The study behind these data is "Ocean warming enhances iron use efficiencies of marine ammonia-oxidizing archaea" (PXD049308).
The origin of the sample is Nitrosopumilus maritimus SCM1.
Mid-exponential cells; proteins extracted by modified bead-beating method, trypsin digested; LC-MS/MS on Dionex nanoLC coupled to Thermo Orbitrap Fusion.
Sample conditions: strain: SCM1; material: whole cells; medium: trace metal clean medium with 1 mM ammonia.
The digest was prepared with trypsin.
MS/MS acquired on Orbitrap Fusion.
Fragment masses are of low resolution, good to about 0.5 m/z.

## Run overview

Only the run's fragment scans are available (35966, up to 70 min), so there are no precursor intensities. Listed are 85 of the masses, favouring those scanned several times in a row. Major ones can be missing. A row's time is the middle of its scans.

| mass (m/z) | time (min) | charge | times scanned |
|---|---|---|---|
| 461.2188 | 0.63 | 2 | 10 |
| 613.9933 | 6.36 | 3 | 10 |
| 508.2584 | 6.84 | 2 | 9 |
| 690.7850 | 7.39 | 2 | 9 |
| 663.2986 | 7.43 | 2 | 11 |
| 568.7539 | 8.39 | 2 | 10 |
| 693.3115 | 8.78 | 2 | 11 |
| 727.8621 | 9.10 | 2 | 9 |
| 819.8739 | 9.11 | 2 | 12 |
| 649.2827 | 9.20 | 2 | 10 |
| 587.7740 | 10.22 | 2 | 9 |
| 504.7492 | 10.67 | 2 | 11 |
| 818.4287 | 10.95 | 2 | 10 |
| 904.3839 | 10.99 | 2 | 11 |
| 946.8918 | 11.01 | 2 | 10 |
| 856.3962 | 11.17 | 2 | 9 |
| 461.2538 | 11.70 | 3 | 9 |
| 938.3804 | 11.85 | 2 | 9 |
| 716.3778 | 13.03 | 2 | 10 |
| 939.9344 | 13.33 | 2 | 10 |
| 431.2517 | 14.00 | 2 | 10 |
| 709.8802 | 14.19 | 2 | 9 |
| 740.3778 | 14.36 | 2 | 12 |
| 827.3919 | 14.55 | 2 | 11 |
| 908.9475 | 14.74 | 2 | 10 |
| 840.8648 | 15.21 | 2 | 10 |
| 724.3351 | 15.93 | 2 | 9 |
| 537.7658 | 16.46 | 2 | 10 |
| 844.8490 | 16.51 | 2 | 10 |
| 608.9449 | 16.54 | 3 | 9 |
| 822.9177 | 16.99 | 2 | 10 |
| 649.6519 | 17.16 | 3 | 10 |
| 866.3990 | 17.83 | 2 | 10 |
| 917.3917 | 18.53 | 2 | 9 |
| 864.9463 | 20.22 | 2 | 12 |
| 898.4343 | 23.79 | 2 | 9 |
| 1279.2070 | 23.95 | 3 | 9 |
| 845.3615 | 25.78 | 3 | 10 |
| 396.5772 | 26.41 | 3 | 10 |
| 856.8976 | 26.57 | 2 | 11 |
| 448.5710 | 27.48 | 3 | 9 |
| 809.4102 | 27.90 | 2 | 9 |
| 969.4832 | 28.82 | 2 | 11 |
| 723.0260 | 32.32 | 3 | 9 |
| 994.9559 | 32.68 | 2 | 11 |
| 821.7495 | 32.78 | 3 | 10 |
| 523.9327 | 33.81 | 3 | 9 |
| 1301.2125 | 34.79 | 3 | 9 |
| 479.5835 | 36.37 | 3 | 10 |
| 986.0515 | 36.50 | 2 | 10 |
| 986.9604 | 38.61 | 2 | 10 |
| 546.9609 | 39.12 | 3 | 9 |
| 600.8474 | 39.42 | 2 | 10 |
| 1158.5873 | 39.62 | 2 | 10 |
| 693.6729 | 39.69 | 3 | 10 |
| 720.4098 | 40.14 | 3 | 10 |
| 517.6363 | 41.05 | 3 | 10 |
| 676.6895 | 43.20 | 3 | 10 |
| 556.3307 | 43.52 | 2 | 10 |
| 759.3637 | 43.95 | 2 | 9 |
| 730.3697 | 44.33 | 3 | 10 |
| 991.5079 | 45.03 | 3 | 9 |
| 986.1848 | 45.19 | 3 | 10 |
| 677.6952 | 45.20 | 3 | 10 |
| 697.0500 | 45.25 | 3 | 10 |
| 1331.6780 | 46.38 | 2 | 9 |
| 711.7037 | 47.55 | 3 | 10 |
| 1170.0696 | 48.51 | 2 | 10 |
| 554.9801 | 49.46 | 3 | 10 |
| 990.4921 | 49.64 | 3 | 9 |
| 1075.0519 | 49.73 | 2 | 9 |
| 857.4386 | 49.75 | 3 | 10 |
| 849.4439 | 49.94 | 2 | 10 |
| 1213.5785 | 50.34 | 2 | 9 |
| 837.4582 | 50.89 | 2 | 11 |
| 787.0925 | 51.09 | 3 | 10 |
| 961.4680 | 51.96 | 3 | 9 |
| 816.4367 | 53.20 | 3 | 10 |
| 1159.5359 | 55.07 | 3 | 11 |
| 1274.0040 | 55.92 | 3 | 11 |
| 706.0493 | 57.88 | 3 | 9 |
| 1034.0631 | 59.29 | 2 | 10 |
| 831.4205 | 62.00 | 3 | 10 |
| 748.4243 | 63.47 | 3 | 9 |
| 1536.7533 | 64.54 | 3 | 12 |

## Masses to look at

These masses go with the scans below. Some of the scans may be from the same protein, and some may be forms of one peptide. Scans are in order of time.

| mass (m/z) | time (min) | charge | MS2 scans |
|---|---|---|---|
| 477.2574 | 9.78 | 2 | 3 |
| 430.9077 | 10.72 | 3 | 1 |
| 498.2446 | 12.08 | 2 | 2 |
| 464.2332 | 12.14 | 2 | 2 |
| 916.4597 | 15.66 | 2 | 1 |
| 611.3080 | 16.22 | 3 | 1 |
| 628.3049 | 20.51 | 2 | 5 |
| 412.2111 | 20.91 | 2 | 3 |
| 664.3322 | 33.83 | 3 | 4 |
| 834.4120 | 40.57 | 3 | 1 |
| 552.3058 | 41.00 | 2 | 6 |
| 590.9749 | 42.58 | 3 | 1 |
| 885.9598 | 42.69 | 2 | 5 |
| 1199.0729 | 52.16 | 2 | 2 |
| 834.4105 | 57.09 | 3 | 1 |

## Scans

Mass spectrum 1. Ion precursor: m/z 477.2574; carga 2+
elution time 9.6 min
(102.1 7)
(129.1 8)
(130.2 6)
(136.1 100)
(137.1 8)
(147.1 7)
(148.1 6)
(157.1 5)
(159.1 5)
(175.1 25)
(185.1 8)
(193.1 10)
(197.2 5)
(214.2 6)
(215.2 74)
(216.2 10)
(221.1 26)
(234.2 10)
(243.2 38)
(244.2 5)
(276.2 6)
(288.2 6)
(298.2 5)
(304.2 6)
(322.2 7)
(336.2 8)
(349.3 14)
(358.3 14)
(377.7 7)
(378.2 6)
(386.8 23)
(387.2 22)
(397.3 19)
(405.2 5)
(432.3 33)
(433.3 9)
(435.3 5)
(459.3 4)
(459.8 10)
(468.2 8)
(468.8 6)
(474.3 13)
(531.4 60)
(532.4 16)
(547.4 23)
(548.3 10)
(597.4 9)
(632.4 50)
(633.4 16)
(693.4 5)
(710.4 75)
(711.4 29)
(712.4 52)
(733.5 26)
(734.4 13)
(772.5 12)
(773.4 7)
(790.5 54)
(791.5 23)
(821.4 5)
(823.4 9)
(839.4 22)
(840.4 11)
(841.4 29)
Fragment matches: 175.1 (y1 +R) | 288.2 (y2 +L) | 387.2 (y3 +V) | 474.3 (y4 +S) | 531.4 (y5 +G) | 632.4 (y6 +T) | 733.5 (y7 +T) | 790.5 (y8 +G) | 221.1 (b2 +YG) | 322.2 (b3 +T) | 157.1 (y1-18) | 304.2 (b3-18) | 405.2 (b4-18) | 193.1 (a2) | 468.2 (parent-18^2+) | 532.4 (y5 M+1) | 633.4 (y6 M+1) | 734.4 (y7 M+1) | 791.5 (y8 M+1)
Candidate peptides:
  YGTTGSVLR (0.99)

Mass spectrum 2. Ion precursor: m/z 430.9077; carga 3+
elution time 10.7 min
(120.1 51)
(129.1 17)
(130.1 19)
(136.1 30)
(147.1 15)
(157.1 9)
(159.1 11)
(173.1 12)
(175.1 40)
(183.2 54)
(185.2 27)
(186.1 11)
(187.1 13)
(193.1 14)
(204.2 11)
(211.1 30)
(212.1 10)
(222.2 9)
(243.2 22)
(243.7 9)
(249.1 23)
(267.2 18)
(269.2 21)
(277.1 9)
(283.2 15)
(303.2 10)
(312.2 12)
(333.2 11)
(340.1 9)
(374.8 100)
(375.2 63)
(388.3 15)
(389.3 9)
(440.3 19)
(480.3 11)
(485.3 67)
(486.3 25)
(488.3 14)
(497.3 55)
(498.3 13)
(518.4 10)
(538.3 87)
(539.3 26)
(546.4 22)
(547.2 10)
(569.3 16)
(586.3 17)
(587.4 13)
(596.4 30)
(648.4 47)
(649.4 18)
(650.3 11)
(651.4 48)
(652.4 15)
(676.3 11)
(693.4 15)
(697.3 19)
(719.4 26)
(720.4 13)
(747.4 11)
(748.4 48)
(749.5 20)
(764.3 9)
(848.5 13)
Fragment matches: 175.1 (y1 +R) | 388.3 (y4 +GGV) | 485.3 (y5 +P) | 596.4 (y11^2+) | 546.4 (b5) | 693.4 (b6 +F) | 183.2 (b2-18) | 173.1 (a2) | 120.1 (Imm-F) | 486.3 (y5 M+1) | 547.2 (b5 M+1)
Candidate peptides:
  VTHAHFIPGGVR (0.99)

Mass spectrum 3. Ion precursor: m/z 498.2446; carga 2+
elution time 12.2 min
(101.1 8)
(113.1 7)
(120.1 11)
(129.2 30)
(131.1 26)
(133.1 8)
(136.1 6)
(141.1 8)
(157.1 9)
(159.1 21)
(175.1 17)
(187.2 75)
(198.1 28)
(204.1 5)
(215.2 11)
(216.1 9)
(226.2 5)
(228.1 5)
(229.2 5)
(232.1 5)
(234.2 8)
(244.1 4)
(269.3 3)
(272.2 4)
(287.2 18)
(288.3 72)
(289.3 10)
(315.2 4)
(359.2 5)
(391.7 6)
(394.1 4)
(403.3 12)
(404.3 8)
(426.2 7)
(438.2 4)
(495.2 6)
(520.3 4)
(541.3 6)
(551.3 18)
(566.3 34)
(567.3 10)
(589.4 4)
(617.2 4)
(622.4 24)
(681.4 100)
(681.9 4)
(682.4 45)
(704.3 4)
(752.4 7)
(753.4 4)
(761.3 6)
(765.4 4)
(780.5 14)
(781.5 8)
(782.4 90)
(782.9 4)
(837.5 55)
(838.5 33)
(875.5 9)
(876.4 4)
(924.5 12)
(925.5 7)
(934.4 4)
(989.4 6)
Fragment matches: 175.1 (y1 +R) | 288.3 (y2 +L) | 403.3 (y3 +D) | 566.3 (y4 +Y) | 681.4 (y5 +D) | 780.5 (y6 +V) | 837.5 (y7 +G) | 924.5 (y8 +S) | 159.1 (b2 +AS) | 216.1 (b3 +G) | 315.2 (b4 +V) | 157.1 (y1-18) | 141.1 (b2-18) | 198.1 (b3-18) | 131.1 (a2) | 287.2 (a4) | 136.1 (Imm-Y) | 567.3 (y4 M+1) | 781.5 (y6 M+1) | 838.5 (y7 M+1) | 925.5 (y8 M+1)
Candidate peptides:
  ASGVDYDLR (0.99)

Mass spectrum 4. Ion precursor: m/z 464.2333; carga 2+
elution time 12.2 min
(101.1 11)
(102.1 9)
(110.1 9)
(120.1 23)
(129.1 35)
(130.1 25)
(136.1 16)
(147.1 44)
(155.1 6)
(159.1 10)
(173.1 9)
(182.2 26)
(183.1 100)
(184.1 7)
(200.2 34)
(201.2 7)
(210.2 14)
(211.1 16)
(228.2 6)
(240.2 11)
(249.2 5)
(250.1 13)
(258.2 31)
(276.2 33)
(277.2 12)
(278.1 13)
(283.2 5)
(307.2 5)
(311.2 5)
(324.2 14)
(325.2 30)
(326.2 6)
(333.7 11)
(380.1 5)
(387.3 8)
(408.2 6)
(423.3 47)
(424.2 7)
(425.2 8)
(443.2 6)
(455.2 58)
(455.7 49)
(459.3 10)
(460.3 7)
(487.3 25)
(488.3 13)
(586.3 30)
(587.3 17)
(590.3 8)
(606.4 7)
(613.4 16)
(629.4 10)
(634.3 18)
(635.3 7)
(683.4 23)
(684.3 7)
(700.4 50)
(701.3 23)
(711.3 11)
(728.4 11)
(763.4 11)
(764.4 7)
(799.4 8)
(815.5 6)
Fragment matches: 147.1 (y1 +K) | 276.2 (y2 +E) | 423.3 (y3 +F) | 586.3 (y4 +Y) | 700.4 (y5 +N) | 799.4 (y6 +V) | 228.2 (b2 +QV) | 129.1 (y1-18) | 258.2 (y2-18) | 683.4 (y5-17) | 210.2 (b2-18) | 211.1 (b2-17) | 324.2 (b3-18) | 325.2 (b3-17) | 487.3 (b4-18) | 634.3 (b5-18) | 763.4 (b6-18) | 101.1 (a1) | 200.2 (a2) | 455.2 (parent-18^2+) | 120.1 (Imm-F) | 136.1 (Imm-Y) | 424.2 (y3 M+1) | 684.3 (y5-17 M+1) | 701.3 (y5 M+1)
Candidate peptides:
  QVNYFEK (0.99)

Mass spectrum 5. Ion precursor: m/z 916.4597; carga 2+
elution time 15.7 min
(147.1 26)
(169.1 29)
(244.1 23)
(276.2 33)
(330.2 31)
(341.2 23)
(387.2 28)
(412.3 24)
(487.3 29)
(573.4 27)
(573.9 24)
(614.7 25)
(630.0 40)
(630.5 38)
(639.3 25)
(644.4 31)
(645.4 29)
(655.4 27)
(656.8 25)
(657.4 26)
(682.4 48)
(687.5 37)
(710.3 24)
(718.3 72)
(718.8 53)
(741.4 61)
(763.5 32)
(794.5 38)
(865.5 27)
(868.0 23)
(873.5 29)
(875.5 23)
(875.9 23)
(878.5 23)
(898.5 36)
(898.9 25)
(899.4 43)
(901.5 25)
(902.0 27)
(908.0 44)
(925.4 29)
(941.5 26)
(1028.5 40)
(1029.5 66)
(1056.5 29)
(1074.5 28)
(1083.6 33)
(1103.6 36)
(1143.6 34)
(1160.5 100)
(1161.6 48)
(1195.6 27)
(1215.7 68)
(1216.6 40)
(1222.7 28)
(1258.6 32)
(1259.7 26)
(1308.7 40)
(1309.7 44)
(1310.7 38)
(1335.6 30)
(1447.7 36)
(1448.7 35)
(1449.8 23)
Fragment matches: 644.4 (y6) | 741.4 (y7 +P) | 878.5 (y8 +H) | 1103.6 (y10 +PQ) | 1160.5 (y11 +G) | 630.5 (y12^2+ +V) | 687.5 (y13^2+ +N) | 794.5 (y15^2+ +TL) | 573.4 (b5) | 655.4 (b6-17) | 1074.5 (b10-17) | 1161.6 (y11 M+1)
Candidate peptides:
  IMTLNVGPQHPGSGHMR (0.99)

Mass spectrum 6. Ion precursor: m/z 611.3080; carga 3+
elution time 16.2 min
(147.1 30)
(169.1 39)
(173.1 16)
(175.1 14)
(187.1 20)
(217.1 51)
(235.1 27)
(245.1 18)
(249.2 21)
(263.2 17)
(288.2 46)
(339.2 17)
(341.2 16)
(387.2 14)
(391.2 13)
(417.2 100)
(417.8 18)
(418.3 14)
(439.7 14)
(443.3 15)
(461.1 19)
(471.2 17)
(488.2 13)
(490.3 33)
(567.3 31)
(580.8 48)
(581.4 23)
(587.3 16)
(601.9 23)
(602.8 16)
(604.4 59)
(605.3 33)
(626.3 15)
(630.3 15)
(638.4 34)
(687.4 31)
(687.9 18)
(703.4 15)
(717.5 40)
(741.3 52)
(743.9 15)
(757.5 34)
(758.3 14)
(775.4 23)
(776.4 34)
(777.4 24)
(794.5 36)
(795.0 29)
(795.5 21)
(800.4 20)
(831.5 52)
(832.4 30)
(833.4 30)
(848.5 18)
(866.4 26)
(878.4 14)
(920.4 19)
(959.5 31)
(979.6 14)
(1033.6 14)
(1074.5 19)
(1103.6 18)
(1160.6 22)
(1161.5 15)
Same neutral mass as scan 5, at another charge. Recurring here: scan 5's y7, y8, y10, y11, y12^2+, y13^2+ and y15^2+.
Fragment matches: 175.1 (y1 +R) | 443.3 (y3 +HM) | 587.3 (y5 +SG) | 741.3 (y7 +PG) | 878.4 (y8 +H) | 439.7 (y8^2+) | 1103.6 (y10 +PQ) | 1160.6 (y11 +G) | 580.8 (y11^2+) | 630.3 (y12^2+ +V) | 687.4 (y13^2+ +N) | 743.9 (y14^2+ +L) | 794.5 (y15^2+ +T) | 245.1 (b2 +IM) | 288.2 (y2-18) | 626.3 (y6-18) | 217.1 (a2) | 1161.5 (y11 M+1)
Candidate peptides:
  IMTLNVGPQHPGSGHMR (0.99)

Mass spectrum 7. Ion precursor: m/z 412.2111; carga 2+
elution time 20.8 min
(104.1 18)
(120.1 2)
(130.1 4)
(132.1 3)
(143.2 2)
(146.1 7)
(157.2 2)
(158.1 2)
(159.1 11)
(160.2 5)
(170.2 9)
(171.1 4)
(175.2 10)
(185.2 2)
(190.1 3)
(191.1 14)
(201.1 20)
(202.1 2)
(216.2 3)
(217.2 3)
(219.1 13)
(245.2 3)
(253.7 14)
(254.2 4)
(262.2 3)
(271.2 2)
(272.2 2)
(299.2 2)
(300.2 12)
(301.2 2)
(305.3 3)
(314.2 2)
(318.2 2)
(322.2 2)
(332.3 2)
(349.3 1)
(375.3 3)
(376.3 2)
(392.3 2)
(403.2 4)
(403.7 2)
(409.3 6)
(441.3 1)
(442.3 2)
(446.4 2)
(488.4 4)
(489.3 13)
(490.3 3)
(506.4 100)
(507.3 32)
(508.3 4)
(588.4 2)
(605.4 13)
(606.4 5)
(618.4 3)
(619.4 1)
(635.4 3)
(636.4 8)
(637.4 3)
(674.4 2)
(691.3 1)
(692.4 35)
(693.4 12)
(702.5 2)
Fragment matches: 175.2 (y1 +R) | 322.2 (y2 +F) | 409.3 (y3 +S) | 506.4 (y4 +P) | 253.7 (y4^2+) | 605.4 (y5 +V) | 692.4 (y6 +S) | 219.1 (b2 +MS) | 158.1 (y1-17) | 305.3 (y2-17) | 488.4 (y4-18) | 489.3 (y4-17) | 588.4 (y5-17) | 201.1 (b2-18) | 300.2 (b3-18) | 191.1 (a2) | 403.2 (parent-18^2+) | 490.3 (y4-17 M+1) | 507.3 (y4 M+1) | 606.4 (y5 M+1) | 693.4 (y6 M+1)
Candidate peptides:
  MSVPSFR (0.99)

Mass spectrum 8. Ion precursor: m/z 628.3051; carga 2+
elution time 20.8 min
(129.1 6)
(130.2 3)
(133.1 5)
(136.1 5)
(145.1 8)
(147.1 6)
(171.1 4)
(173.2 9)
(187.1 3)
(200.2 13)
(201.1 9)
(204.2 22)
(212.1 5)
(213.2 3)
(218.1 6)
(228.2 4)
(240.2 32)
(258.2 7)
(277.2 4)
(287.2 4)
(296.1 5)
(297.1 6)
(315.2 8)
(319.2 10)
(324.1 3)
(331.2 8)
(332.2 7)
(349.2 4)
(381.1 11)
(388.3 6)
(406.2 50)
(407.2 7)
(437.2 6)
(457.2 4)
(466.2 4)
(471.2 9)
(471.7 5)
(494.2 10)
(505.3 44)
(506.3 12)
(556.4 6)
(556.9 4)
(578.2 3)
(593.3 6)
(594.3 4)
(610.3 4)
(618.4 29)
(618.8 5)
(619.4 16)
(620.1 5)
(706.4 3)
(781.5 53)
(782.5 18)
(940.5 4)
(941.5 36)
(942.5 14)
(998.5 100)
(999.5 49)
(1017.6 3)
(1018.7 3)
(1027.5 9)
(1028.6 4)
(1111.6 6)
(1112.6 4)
Fragment matches: 147.1 (y1 +K) | 204.2 (y2 +G) | 319.2 (y3 +D) | 406.2 (y4 +S) | 505.3 (y5 +V) | 618.4 (y6 +I) | 781.5 (y7 +Y) | 941.5 (y8 +C(cam)) | 471.2 (y8^2+) | 998.5 (y9 +G) | 1111.6 (y10 +L) | 556.4 (y10^2+) | 145.1 (b2 +GS) | 258.2 (b3 +L) | 315.2 (b4 +G) | 129.1 (y1-18) | 187.1 (y2-17) | 388.3 (y4-18) | 240.2 (b3-18) | 297.1 (b4-18) | 457.2 (b5-18) | 287.2 (a4) | 610.3 (a6) | 136.1 (Imm-Y) | 407.2 (y4 M+1) | 506.3 (y5 M+1) | 782.5 (y7 M+1) | 942.5 (y8 M+1) | 999.5 (y9 M+1) | 1112.6 (y10 M+1)
Candidate peptides:
  GSLGC(cam)YIVSDGK (0.99)

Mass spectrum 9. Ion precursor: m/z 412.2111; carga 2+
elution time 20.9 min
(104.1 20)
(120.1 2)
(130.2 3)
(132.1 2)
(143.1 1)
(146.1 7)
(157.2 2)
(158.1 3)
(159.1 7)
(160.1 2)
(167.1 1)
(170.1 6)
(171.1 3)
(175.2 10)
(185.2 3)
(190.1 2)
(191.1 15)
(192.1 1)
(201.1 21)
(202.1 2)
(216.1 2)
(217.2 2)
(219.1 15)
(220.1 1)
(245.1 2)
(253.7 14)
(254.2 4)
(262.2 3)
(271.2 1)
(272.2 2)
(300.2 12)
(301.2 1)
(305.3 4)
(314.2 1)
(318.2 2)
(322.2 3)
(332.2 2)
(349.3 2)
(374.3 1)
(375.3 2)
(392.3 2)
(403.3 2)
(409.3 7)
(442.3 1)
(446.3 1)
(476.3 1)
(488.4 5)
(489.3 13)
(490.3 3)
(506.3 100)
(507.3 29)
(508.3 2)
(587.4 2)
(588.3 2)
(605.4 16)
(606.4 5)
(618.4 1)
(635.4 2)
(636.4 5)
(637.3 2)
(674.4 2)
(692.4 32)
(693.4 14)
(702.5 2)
Same precursor as scan 7 and at about the same time. Recurring here: that scan's b2, y1, y2, y3, y4, y4^2+, y5 and y6.
Fragment matches: 175.2 (y1 +R) | 322.2 (y2 +F) | 409.3 (y3 +S) | 506.3 (y4 +P) | 253.7 (y4^2+) | 605.4 (y5 +V) | 692.4 (y6 +S) | 219.1 (b2 +MS) | 158.1 (y1-17) | 305.3 (y2-17) | 392.3 (y3-17) | 488.4 (y4-18) | 489.3 (y4-17) | 201.1 (b2-18) | 300.2 (b3-18) | 191.1 (a2) | 403.3 (parent-18^2+) | 490.3 (y4-17 M+1) | 507.3 (y4 M+1) | 606.4 (y5 M+1) | 693.4 (y6 M+1)
Candidate peptides:
  MSVPSFR (0.99)

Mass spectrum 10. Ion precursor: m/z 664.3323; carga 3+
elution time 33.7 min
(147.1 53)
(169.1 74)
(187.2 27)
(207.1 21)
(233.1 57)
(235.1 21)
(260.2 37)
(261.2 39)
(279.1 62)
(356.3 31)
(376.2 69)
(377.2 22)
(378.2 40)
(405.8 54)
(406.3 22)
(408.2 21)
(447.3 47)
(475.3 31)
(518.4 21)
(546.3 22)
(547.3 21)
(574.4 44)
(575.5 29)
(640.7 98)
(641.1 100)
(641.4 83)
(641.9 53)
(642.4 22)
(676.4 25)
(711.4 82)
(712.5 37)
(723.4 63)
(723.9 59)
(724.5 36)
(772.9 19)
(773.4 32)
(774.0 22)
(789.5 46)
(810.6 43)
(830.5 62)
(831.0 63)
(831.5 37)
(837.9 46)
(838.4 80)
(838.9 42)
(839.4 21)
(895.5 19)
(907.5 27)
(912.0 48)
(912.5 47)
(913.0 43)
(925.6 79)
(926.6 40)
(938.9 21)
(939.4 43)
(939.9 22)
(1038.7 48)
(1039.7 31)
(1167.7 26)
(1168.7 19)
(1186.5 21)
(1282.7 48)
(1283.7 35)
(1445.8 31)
Fragment matches: 147.1 (y1 +K) | 260.2 (y2 +L) | 574.4 (y5 +TNV) | 711.4 (y6 +H) | 810.6 (y7 +V) | 405.8 (y7^2+) | 925.6 (y8 +D) | 1038.7 (y9 +L) | 1167.7 (y10 +E) | 1282.7 (y11 +D) | 1445.8 (y12 +Y) | 723.4 (y12^2+) | 772.9 (y13^2+ +V) | 830.5 (y14^2+ +D) | 912.0 (y15^2+ +Y) | 169.1 (b2 +AP) | 447.3 (b4 +YD) | 546.3 (b5 +V) | 907.5 (y8-18) | 518.4 (a5) | 640.7 (b11^2+ or y16^3+) | 712.5 (y6 M+1) | 926.6 (y8 M+1) | 1039.7 (y9 M+1) | 1168.7 (y10 M+1) | 1283.7 (y11 M+1)
Candidate peptides:
  APYDVYDELDVHTNVLK (0.99)

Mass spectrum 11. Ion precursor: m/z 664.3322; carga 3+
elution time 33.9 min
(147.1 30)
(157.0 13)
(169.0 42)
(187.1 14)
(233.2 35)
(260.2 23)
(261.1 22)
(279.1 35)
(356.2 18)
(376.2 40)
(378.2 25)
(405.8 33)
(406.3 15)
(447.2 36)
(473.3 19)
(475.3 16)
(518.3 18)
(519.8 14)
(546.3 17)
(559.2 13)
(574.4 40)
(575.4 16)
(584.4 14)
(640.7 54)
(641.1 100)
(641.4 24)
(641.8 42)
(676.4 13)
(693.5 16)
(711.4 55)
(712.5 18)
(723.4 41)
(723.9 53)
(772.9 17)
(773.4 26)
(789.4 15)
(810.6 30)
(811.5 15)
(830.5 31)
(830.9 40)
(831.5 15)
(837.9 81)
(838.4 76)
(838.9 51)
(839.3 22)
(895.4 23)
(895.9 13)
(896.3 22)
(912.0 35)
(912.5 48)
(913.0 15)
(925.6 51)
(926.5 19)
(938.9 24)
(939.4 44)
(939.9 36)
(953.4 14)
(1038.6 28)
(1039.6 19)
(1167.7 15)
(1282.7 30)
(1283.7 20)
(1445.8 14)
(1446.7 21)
Same precursor as scan 10 and at about the same time. Recurring here: that scan's y9, y10, y11, y12, y12^2+, y13^2+, y14^2+ and y15^2+.
Fragment matches: 147.1 (y1 +K) | 260.2 (y2 +L) | 473.3 (y4 +NV) | 574.4 (y5 +T) | 711.4 (y6 +H) | 356.2 (y6^2+) | 810.6 (y7 +V) | 405.8 (y7^2+) | 925.6 (y8 +D) | 1038.6 (y9 +L) | 519.8 (y9^2+) | 1167.7 (y10 +E) | 584.4 (y10^2+) | 1282.7 (y11 +D) | 1445.8 (y12 +Y) | 723.4 (y12^2+) | 772.9 (y13^2+ +V) | 830.5 (y14^2+ +D) | 912.0 (y15^2+ +Y) | 169.0 (b2 +AP) | 447.2 (b4 +YD) | 546.3 (b5 +V) | 953.4 (b8 +YDE) | 641.1 (b11^2+ +LDV) | 693.5 (y6-18) | 518.3 (a5) | 575.4 (y5 M+1) | 712.5 (y6 M+1) | 811.5 (y7 M+1) | 926.5 (y8 M+1) | 1039.6 (y9 M+1) | 1283.7 (y11 M+1)
Candidate peptides:
  APYDVYDELDVHTNVLK (0.99)

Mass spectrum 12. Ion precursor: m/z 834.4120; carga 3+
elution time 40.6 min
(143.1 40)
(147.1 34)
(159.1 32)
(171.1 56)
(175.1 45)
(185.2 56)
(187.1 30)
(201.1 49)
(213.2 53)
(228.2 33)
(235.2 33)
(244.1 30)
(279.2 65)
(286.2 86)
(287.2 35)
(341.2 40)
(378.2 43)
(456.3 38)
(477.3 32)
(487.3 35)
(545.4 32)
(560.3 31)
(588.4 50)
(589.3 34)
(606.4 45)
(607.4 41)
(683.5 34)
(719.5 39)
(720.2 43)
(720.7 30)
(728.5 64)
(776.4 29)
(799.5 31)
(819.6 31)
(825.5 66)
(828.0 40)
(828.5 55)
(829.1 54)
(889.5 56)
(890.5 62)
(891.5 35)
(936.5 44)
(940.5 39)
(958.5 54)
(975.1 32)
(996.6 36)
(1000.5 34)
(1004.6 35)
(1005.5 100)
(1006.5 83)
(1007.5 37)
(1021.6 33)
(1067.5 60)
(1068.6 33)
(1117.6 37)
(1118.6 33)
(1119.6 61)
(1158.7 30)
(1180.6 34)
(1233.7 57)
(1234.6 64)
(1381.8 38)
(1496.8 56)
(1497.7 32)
Fragment matches: 175.1 (y1 +R) | 728.5 (y6) | 940.5 (y8 +PD) | 975.1 (y17^2+) | 213.2 (b2 +IV) | 185.2 (a2) | 828.5 (parent-18^3+)
Candidate peptides:
  IVVQIDGDYIVAC(cam)DPDPGYVHR (0.90)

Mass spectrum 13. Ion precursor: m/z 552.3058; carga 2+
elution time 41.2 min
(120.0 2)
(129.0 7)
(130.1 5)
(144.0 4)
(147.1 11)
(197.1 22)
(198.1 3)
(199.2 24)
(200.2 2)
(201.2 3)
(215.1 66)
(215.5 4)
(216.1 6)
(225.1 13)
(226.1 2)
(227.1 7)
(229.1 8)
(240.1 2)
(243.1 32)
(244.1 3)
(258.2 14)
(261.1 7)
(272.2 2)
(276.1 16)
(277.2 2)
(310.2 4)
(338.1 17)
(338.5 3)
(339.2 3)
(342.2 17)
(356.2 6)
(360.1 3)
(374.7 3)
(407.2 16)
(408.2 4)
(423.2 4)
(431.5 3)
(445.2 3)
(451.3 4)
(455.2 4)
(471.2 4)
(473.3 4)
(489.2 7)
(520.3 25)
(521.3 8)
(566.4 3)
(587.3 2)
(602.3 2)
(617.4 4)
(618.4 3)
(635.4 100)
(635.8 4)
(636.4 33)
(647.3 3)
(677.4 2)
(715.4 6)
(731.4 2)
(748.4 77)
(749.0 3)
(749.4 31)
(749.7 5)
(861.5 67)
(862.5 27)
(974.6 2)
Fragment matches: 147.1 (y1 +K) | 276.1 (y2 +E) | 407.2 (y3 +M) | 520.3 (y4 +L) | 635.4 (y5 +D) | 748.4 (y6 +I) | 374.7 (y6^2+) | 861.5 (y7 +L) | 974.6 (y8 +L) | 243.1 (b2 +EL) | 356.2 (b3 +L) | 129.0 (y1-18) | 258.2 (y2-18) | 617.4 (y5-18) | 731.4 (y6-17) | 225.1 (b2-18) | 338.1 (b3-18) | 451.3 (b4-18) | 566.4 (b5-18) | 215.1 (a2) | 408.2 (y3 M+1) | 521.3 (y4 M+1) | 862.5 (y7 M+1)
Candidate peptides:
  ELLIDLMEK (0.99)

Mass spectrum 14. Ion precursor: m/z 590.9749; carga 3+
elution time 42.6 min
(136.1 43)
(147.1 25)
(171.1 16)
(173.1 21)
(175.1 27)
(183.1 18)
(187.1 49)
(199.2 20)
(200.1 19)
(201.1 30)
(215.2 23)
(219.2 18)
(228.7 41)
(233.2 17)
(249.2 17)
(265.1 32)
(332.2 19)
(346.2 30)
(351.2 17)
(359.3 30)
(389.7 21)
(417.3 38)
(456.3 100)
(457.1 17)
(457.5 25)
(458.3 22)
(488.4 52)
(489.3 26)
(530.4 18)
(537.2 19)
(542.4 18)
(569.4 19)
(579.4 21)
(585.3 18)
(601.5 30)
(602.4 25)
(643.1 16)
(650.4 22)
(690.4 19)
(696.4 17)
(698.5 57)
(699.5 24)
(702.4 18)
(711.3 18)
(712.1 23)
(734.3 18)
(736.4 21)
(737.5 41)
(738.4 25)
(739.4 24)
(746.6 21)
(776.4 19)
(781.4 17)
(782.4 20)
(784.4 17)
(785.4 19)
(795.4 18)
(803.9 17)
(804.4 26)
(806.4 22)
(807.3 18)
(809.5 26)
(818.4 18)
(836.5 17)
Fragment matches: 175.1 (y1 +R) | 488.4 (y4 +LIS) | 601.5 (y5 +I) | 698.5 (y6 +P) | 346.2 (b3-18) | 265.1 (a2) | 585.3 (parent-18^3+) | 136.1 (Imm-Y) | 699.5 (y6 M+1)
Candidate peptides:
  EYAAVFYDNPILISR (0.90)

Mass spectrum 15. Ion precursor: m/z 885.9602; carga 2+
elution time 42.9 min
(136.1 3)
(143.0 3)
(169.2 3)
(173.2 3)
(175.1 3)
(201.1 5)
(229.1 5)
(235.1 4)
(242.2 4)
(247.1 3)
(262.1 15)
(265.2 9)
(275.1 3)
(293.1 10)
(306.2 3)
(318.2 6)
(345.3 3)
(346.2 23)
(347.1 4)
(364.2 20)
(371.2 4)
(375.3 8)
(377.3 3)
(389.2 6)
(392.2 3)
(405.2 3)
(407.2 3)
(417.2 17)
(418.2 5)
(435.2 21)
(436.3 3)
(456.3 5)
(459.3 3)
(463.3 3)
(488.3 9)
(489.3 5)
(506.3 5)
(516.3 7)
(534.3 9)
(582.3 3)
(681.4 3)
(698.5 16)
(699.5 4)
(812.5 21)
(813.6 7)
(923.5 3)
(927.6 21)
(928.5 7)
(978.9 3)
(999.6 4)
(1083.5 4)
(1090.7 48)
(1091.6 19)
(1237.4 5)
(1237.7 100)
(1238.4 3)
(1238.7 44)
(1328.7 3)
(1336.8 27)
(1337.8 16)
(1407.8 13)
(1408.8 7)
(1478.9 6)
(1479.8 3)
Same neutral mass as scan 14, at another charge and at about the same time. The peaks in common include scan 14's y1, y4 and y6.
Fragment matches: 175.1 (y1 +R) | 262.1 (y2 +S) | 375.3 (y3 +I) | 488.3 (y4 +L) | 698.5 (y6 +PI) | 812.5 (y7 +N) | 927.6 (y8 +D) | 1090.7 (y9 +Y) | 1237.7 (y10 +F) | 1336.8 (y11 +V) | 1407.8 (y12 +A) | 1478.9 (y13 +A) | 293.1 (b2 +EY) | 364.2 (b3 +A) | 435.2 (b4 +A) | 534.3 (b5 +V) | 681.4 (b6 +F) | 275.1 (b2-18) | 346.2 (b3-18) | 417.2 (b4-18) | 516.3 (b5-18) | 265.2 (a2) | 407.2 (a4) | 506.3 (a5) | 136.1 (Imm-Y) | 418.2 (b4-18 M+1) | 436.3 (b4 M+1) | 699.5 (y6 M+1) | 813.6 (y7 M+1) | 928.5 (y8 M+1) | 1091.6 (y9 M+1) | 1337.8 (y11 M+1) | 1408.8 (y12 M+1) | 1479.8 (y13 M+1)
Candidate peptides:
  EYAAVFYDNPILISR (0.99)

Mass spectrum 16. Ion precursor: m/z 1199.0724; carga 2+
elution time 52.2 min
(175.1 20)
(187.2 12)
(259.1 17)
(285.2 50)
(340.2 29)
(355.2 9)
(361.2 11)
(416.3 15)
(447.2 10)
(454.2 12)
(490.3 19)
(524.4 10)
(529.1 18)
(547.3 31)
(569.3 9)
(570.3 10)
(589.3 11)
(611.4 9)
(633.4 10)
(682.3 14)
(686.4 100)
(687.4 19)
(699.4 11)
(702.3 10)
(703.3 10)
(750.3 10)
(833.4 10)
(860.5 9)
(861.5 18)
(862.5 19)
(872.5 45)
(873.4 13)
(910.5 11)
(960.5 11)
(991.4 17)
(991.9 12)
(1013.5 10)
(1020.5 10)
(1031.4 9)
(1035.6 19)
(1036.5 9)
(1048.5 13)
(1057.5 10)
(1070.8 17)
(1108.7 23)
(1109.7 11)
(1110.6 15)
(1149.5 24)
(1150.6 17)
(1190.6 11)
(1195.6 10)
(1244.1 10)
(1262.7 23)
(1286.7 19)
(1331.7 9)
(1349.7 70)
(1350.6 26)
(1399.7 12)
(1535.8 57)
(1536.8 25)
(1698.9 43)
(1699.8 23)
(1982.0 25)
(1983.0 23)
Fragment matches: 175.1 (y1 +R) | 361.2 (y3 +AD) | 490.3 (y4 +E) | 589.3 (y5 +V) | 686.4 (y6 +P) | 872.5 (y7 +W) | 1035.6 (y8 +Y) | 1149.5 (y9 +N) | 1262.7 (y10 +L) | 1349.7 (y11 +S) | 1535.8 (y12 +W) | 1698.9 (y13 +Y) | 1982.0 (y16 +PSV) | 285.2 (b3 +LGN) | 416.3 (b4 +M) | 699.4 (b7 +PSV) | 862.5 (b8 +Y) | 1048.5 (b9 +W) | 1331.7 (y11-18) | 682.3 (b7-17) | 1031.4 (b9-17) | 1020.5 (a9) | 687.4 (y6 M+1) | 873.4 (y7 M+1) | 1036.5 (y8 M+1) | 1150.6 (y9 M+1) | 1350.6 (y11 M+1) | 1536.8 (y12 M+1) | 1699.8 (y13 M+1) | 1983.0 (y16 M+1)
Candidate peptides:
  LGNMPSVYWSLNYWPVEADR (0.99)

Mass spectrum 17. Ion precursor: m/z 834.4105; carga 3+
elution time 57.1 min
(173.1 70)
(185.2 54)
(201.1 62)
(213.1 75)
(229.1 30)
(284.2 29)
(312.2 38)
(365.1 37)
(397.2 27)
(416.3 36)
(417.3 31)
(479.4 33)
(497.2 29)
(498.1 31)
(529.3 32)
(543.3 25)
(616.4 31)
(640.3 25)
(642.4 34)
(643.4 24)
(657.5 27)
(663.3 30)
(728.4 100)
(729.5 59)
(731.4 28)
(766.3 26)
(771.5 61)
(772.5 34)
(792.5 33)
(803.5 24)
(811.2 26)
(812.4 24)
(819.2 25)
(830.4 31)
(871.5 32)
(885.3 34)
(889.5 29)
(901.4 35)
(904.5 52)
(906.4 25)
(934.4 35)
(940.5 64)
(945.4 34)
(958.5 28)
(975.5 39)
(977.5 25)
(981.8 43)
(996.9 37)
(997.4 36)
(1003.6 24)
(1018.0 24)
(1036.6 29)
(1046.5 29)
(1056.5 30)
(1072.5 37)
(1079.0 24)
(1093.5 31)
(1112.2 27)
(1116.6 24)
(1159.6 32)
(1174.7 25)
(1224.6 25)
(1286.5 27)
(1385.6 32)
Same precursor as scan 12, but 17 min later. Shared peaks include scan 12's b2, y6 and y8.
Fragment matches: 728.4 (y6) | 940.5 (y8 +PD) | 1286.5 (y11 +AC(cam)D) | 1385.6 (y12 +V) | 213.1 (b2 +IV) | 1003.6 (b9) | 1116.6 (b10 +I) | 830.4 (b15^2+) | 1046.5 (b19^2+) | 185.2 (a2) | 284.2 (a3) | 312.2 (y2 or b3) | 729.5 (y6 M+1)
Candidate peptides:
  IVVQIDGDYIVAC(cam)DPDPGYVHR (0.90)

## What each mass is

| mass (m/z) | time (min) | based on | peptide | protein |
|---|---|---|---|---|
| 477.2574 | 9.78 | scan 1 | YGTTGSVLR | NADH dehydrogenase (Quinone) (A9A347) |
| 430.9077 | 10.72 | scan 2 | VTHAHFIPGGVR | NADH dehydrogenase (Quinone) (A9A347) |
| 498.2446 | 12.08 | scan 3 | ASGVDYDLR | NADH dehydrogenase (Quinone) (A9A347) |
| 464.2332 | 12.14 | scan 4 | QVNYFEK | NADH dehydrogenase (Quinone) (A9A347) |
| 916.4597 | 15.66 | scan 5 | IMTLNVGPQHPGSGHMR | NADH dehydrogenase (Quinone) (A9A347) |
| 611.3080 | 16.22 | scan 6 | IMTLNVGPQHPGSGHMR | NADH dehydrogenase (Quinone) (A9A347) |
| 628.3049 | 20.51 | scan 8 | GSLGC(cam)YIVSDGK | NADH dehydrogenase (Quinone) (A9A347) |
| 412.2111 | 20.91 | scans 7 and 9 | MSVPSFR | NADH dehydrogenase (Quinone) (A9A347) |
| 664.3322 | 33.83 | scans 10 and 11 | APYDVYDELDVHTNVLK | NADH dehydrogenase (Quinone) (A9A347) |
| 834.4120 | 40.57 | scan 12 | IVVQIDGDYIVAC(cam)DPDPGYVHR | NADH dehydrogenase (Quinone) (A9A347) |
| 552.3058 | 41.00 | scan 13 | ELLIDLMEK | NADH dehydrogenase (Quinone) (A9A347) |
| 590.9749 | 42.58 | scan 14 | EYAAVFYDNPILISR | NADH dehydrogenase (Quinone) (A9A347) |
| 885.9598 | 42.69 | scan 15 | EYAAVFYDNPILISR | NADH dehydrogenase (Quinone) (A9A347) |
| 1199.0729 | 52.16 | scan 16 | LGNMPSVYWSLNYWPVEADR | NADH dehydrogenase (Quinone) (A9A347) |
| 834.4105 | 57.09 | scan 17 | IVVQIDGDYIVAC(cam)DPDPGYVHR | NADH dehydrogenase (Quinone) (A9A347) |

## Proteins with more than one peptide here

- Scans 1, 2, 3, 4, 5, 6, 7, 8, 9, 10, 11, 12, 13, 14, 15, 16 and 17: 12 peptides of NADH dehydrogenase (Quinone) (Nmar_0279, A9A347). These scans cover residues 18-56, 146-154, 160-171, 185-191, 195-209, 224-241, 244-260, 320-331, 339-345 and 359-378 of its 378 residues.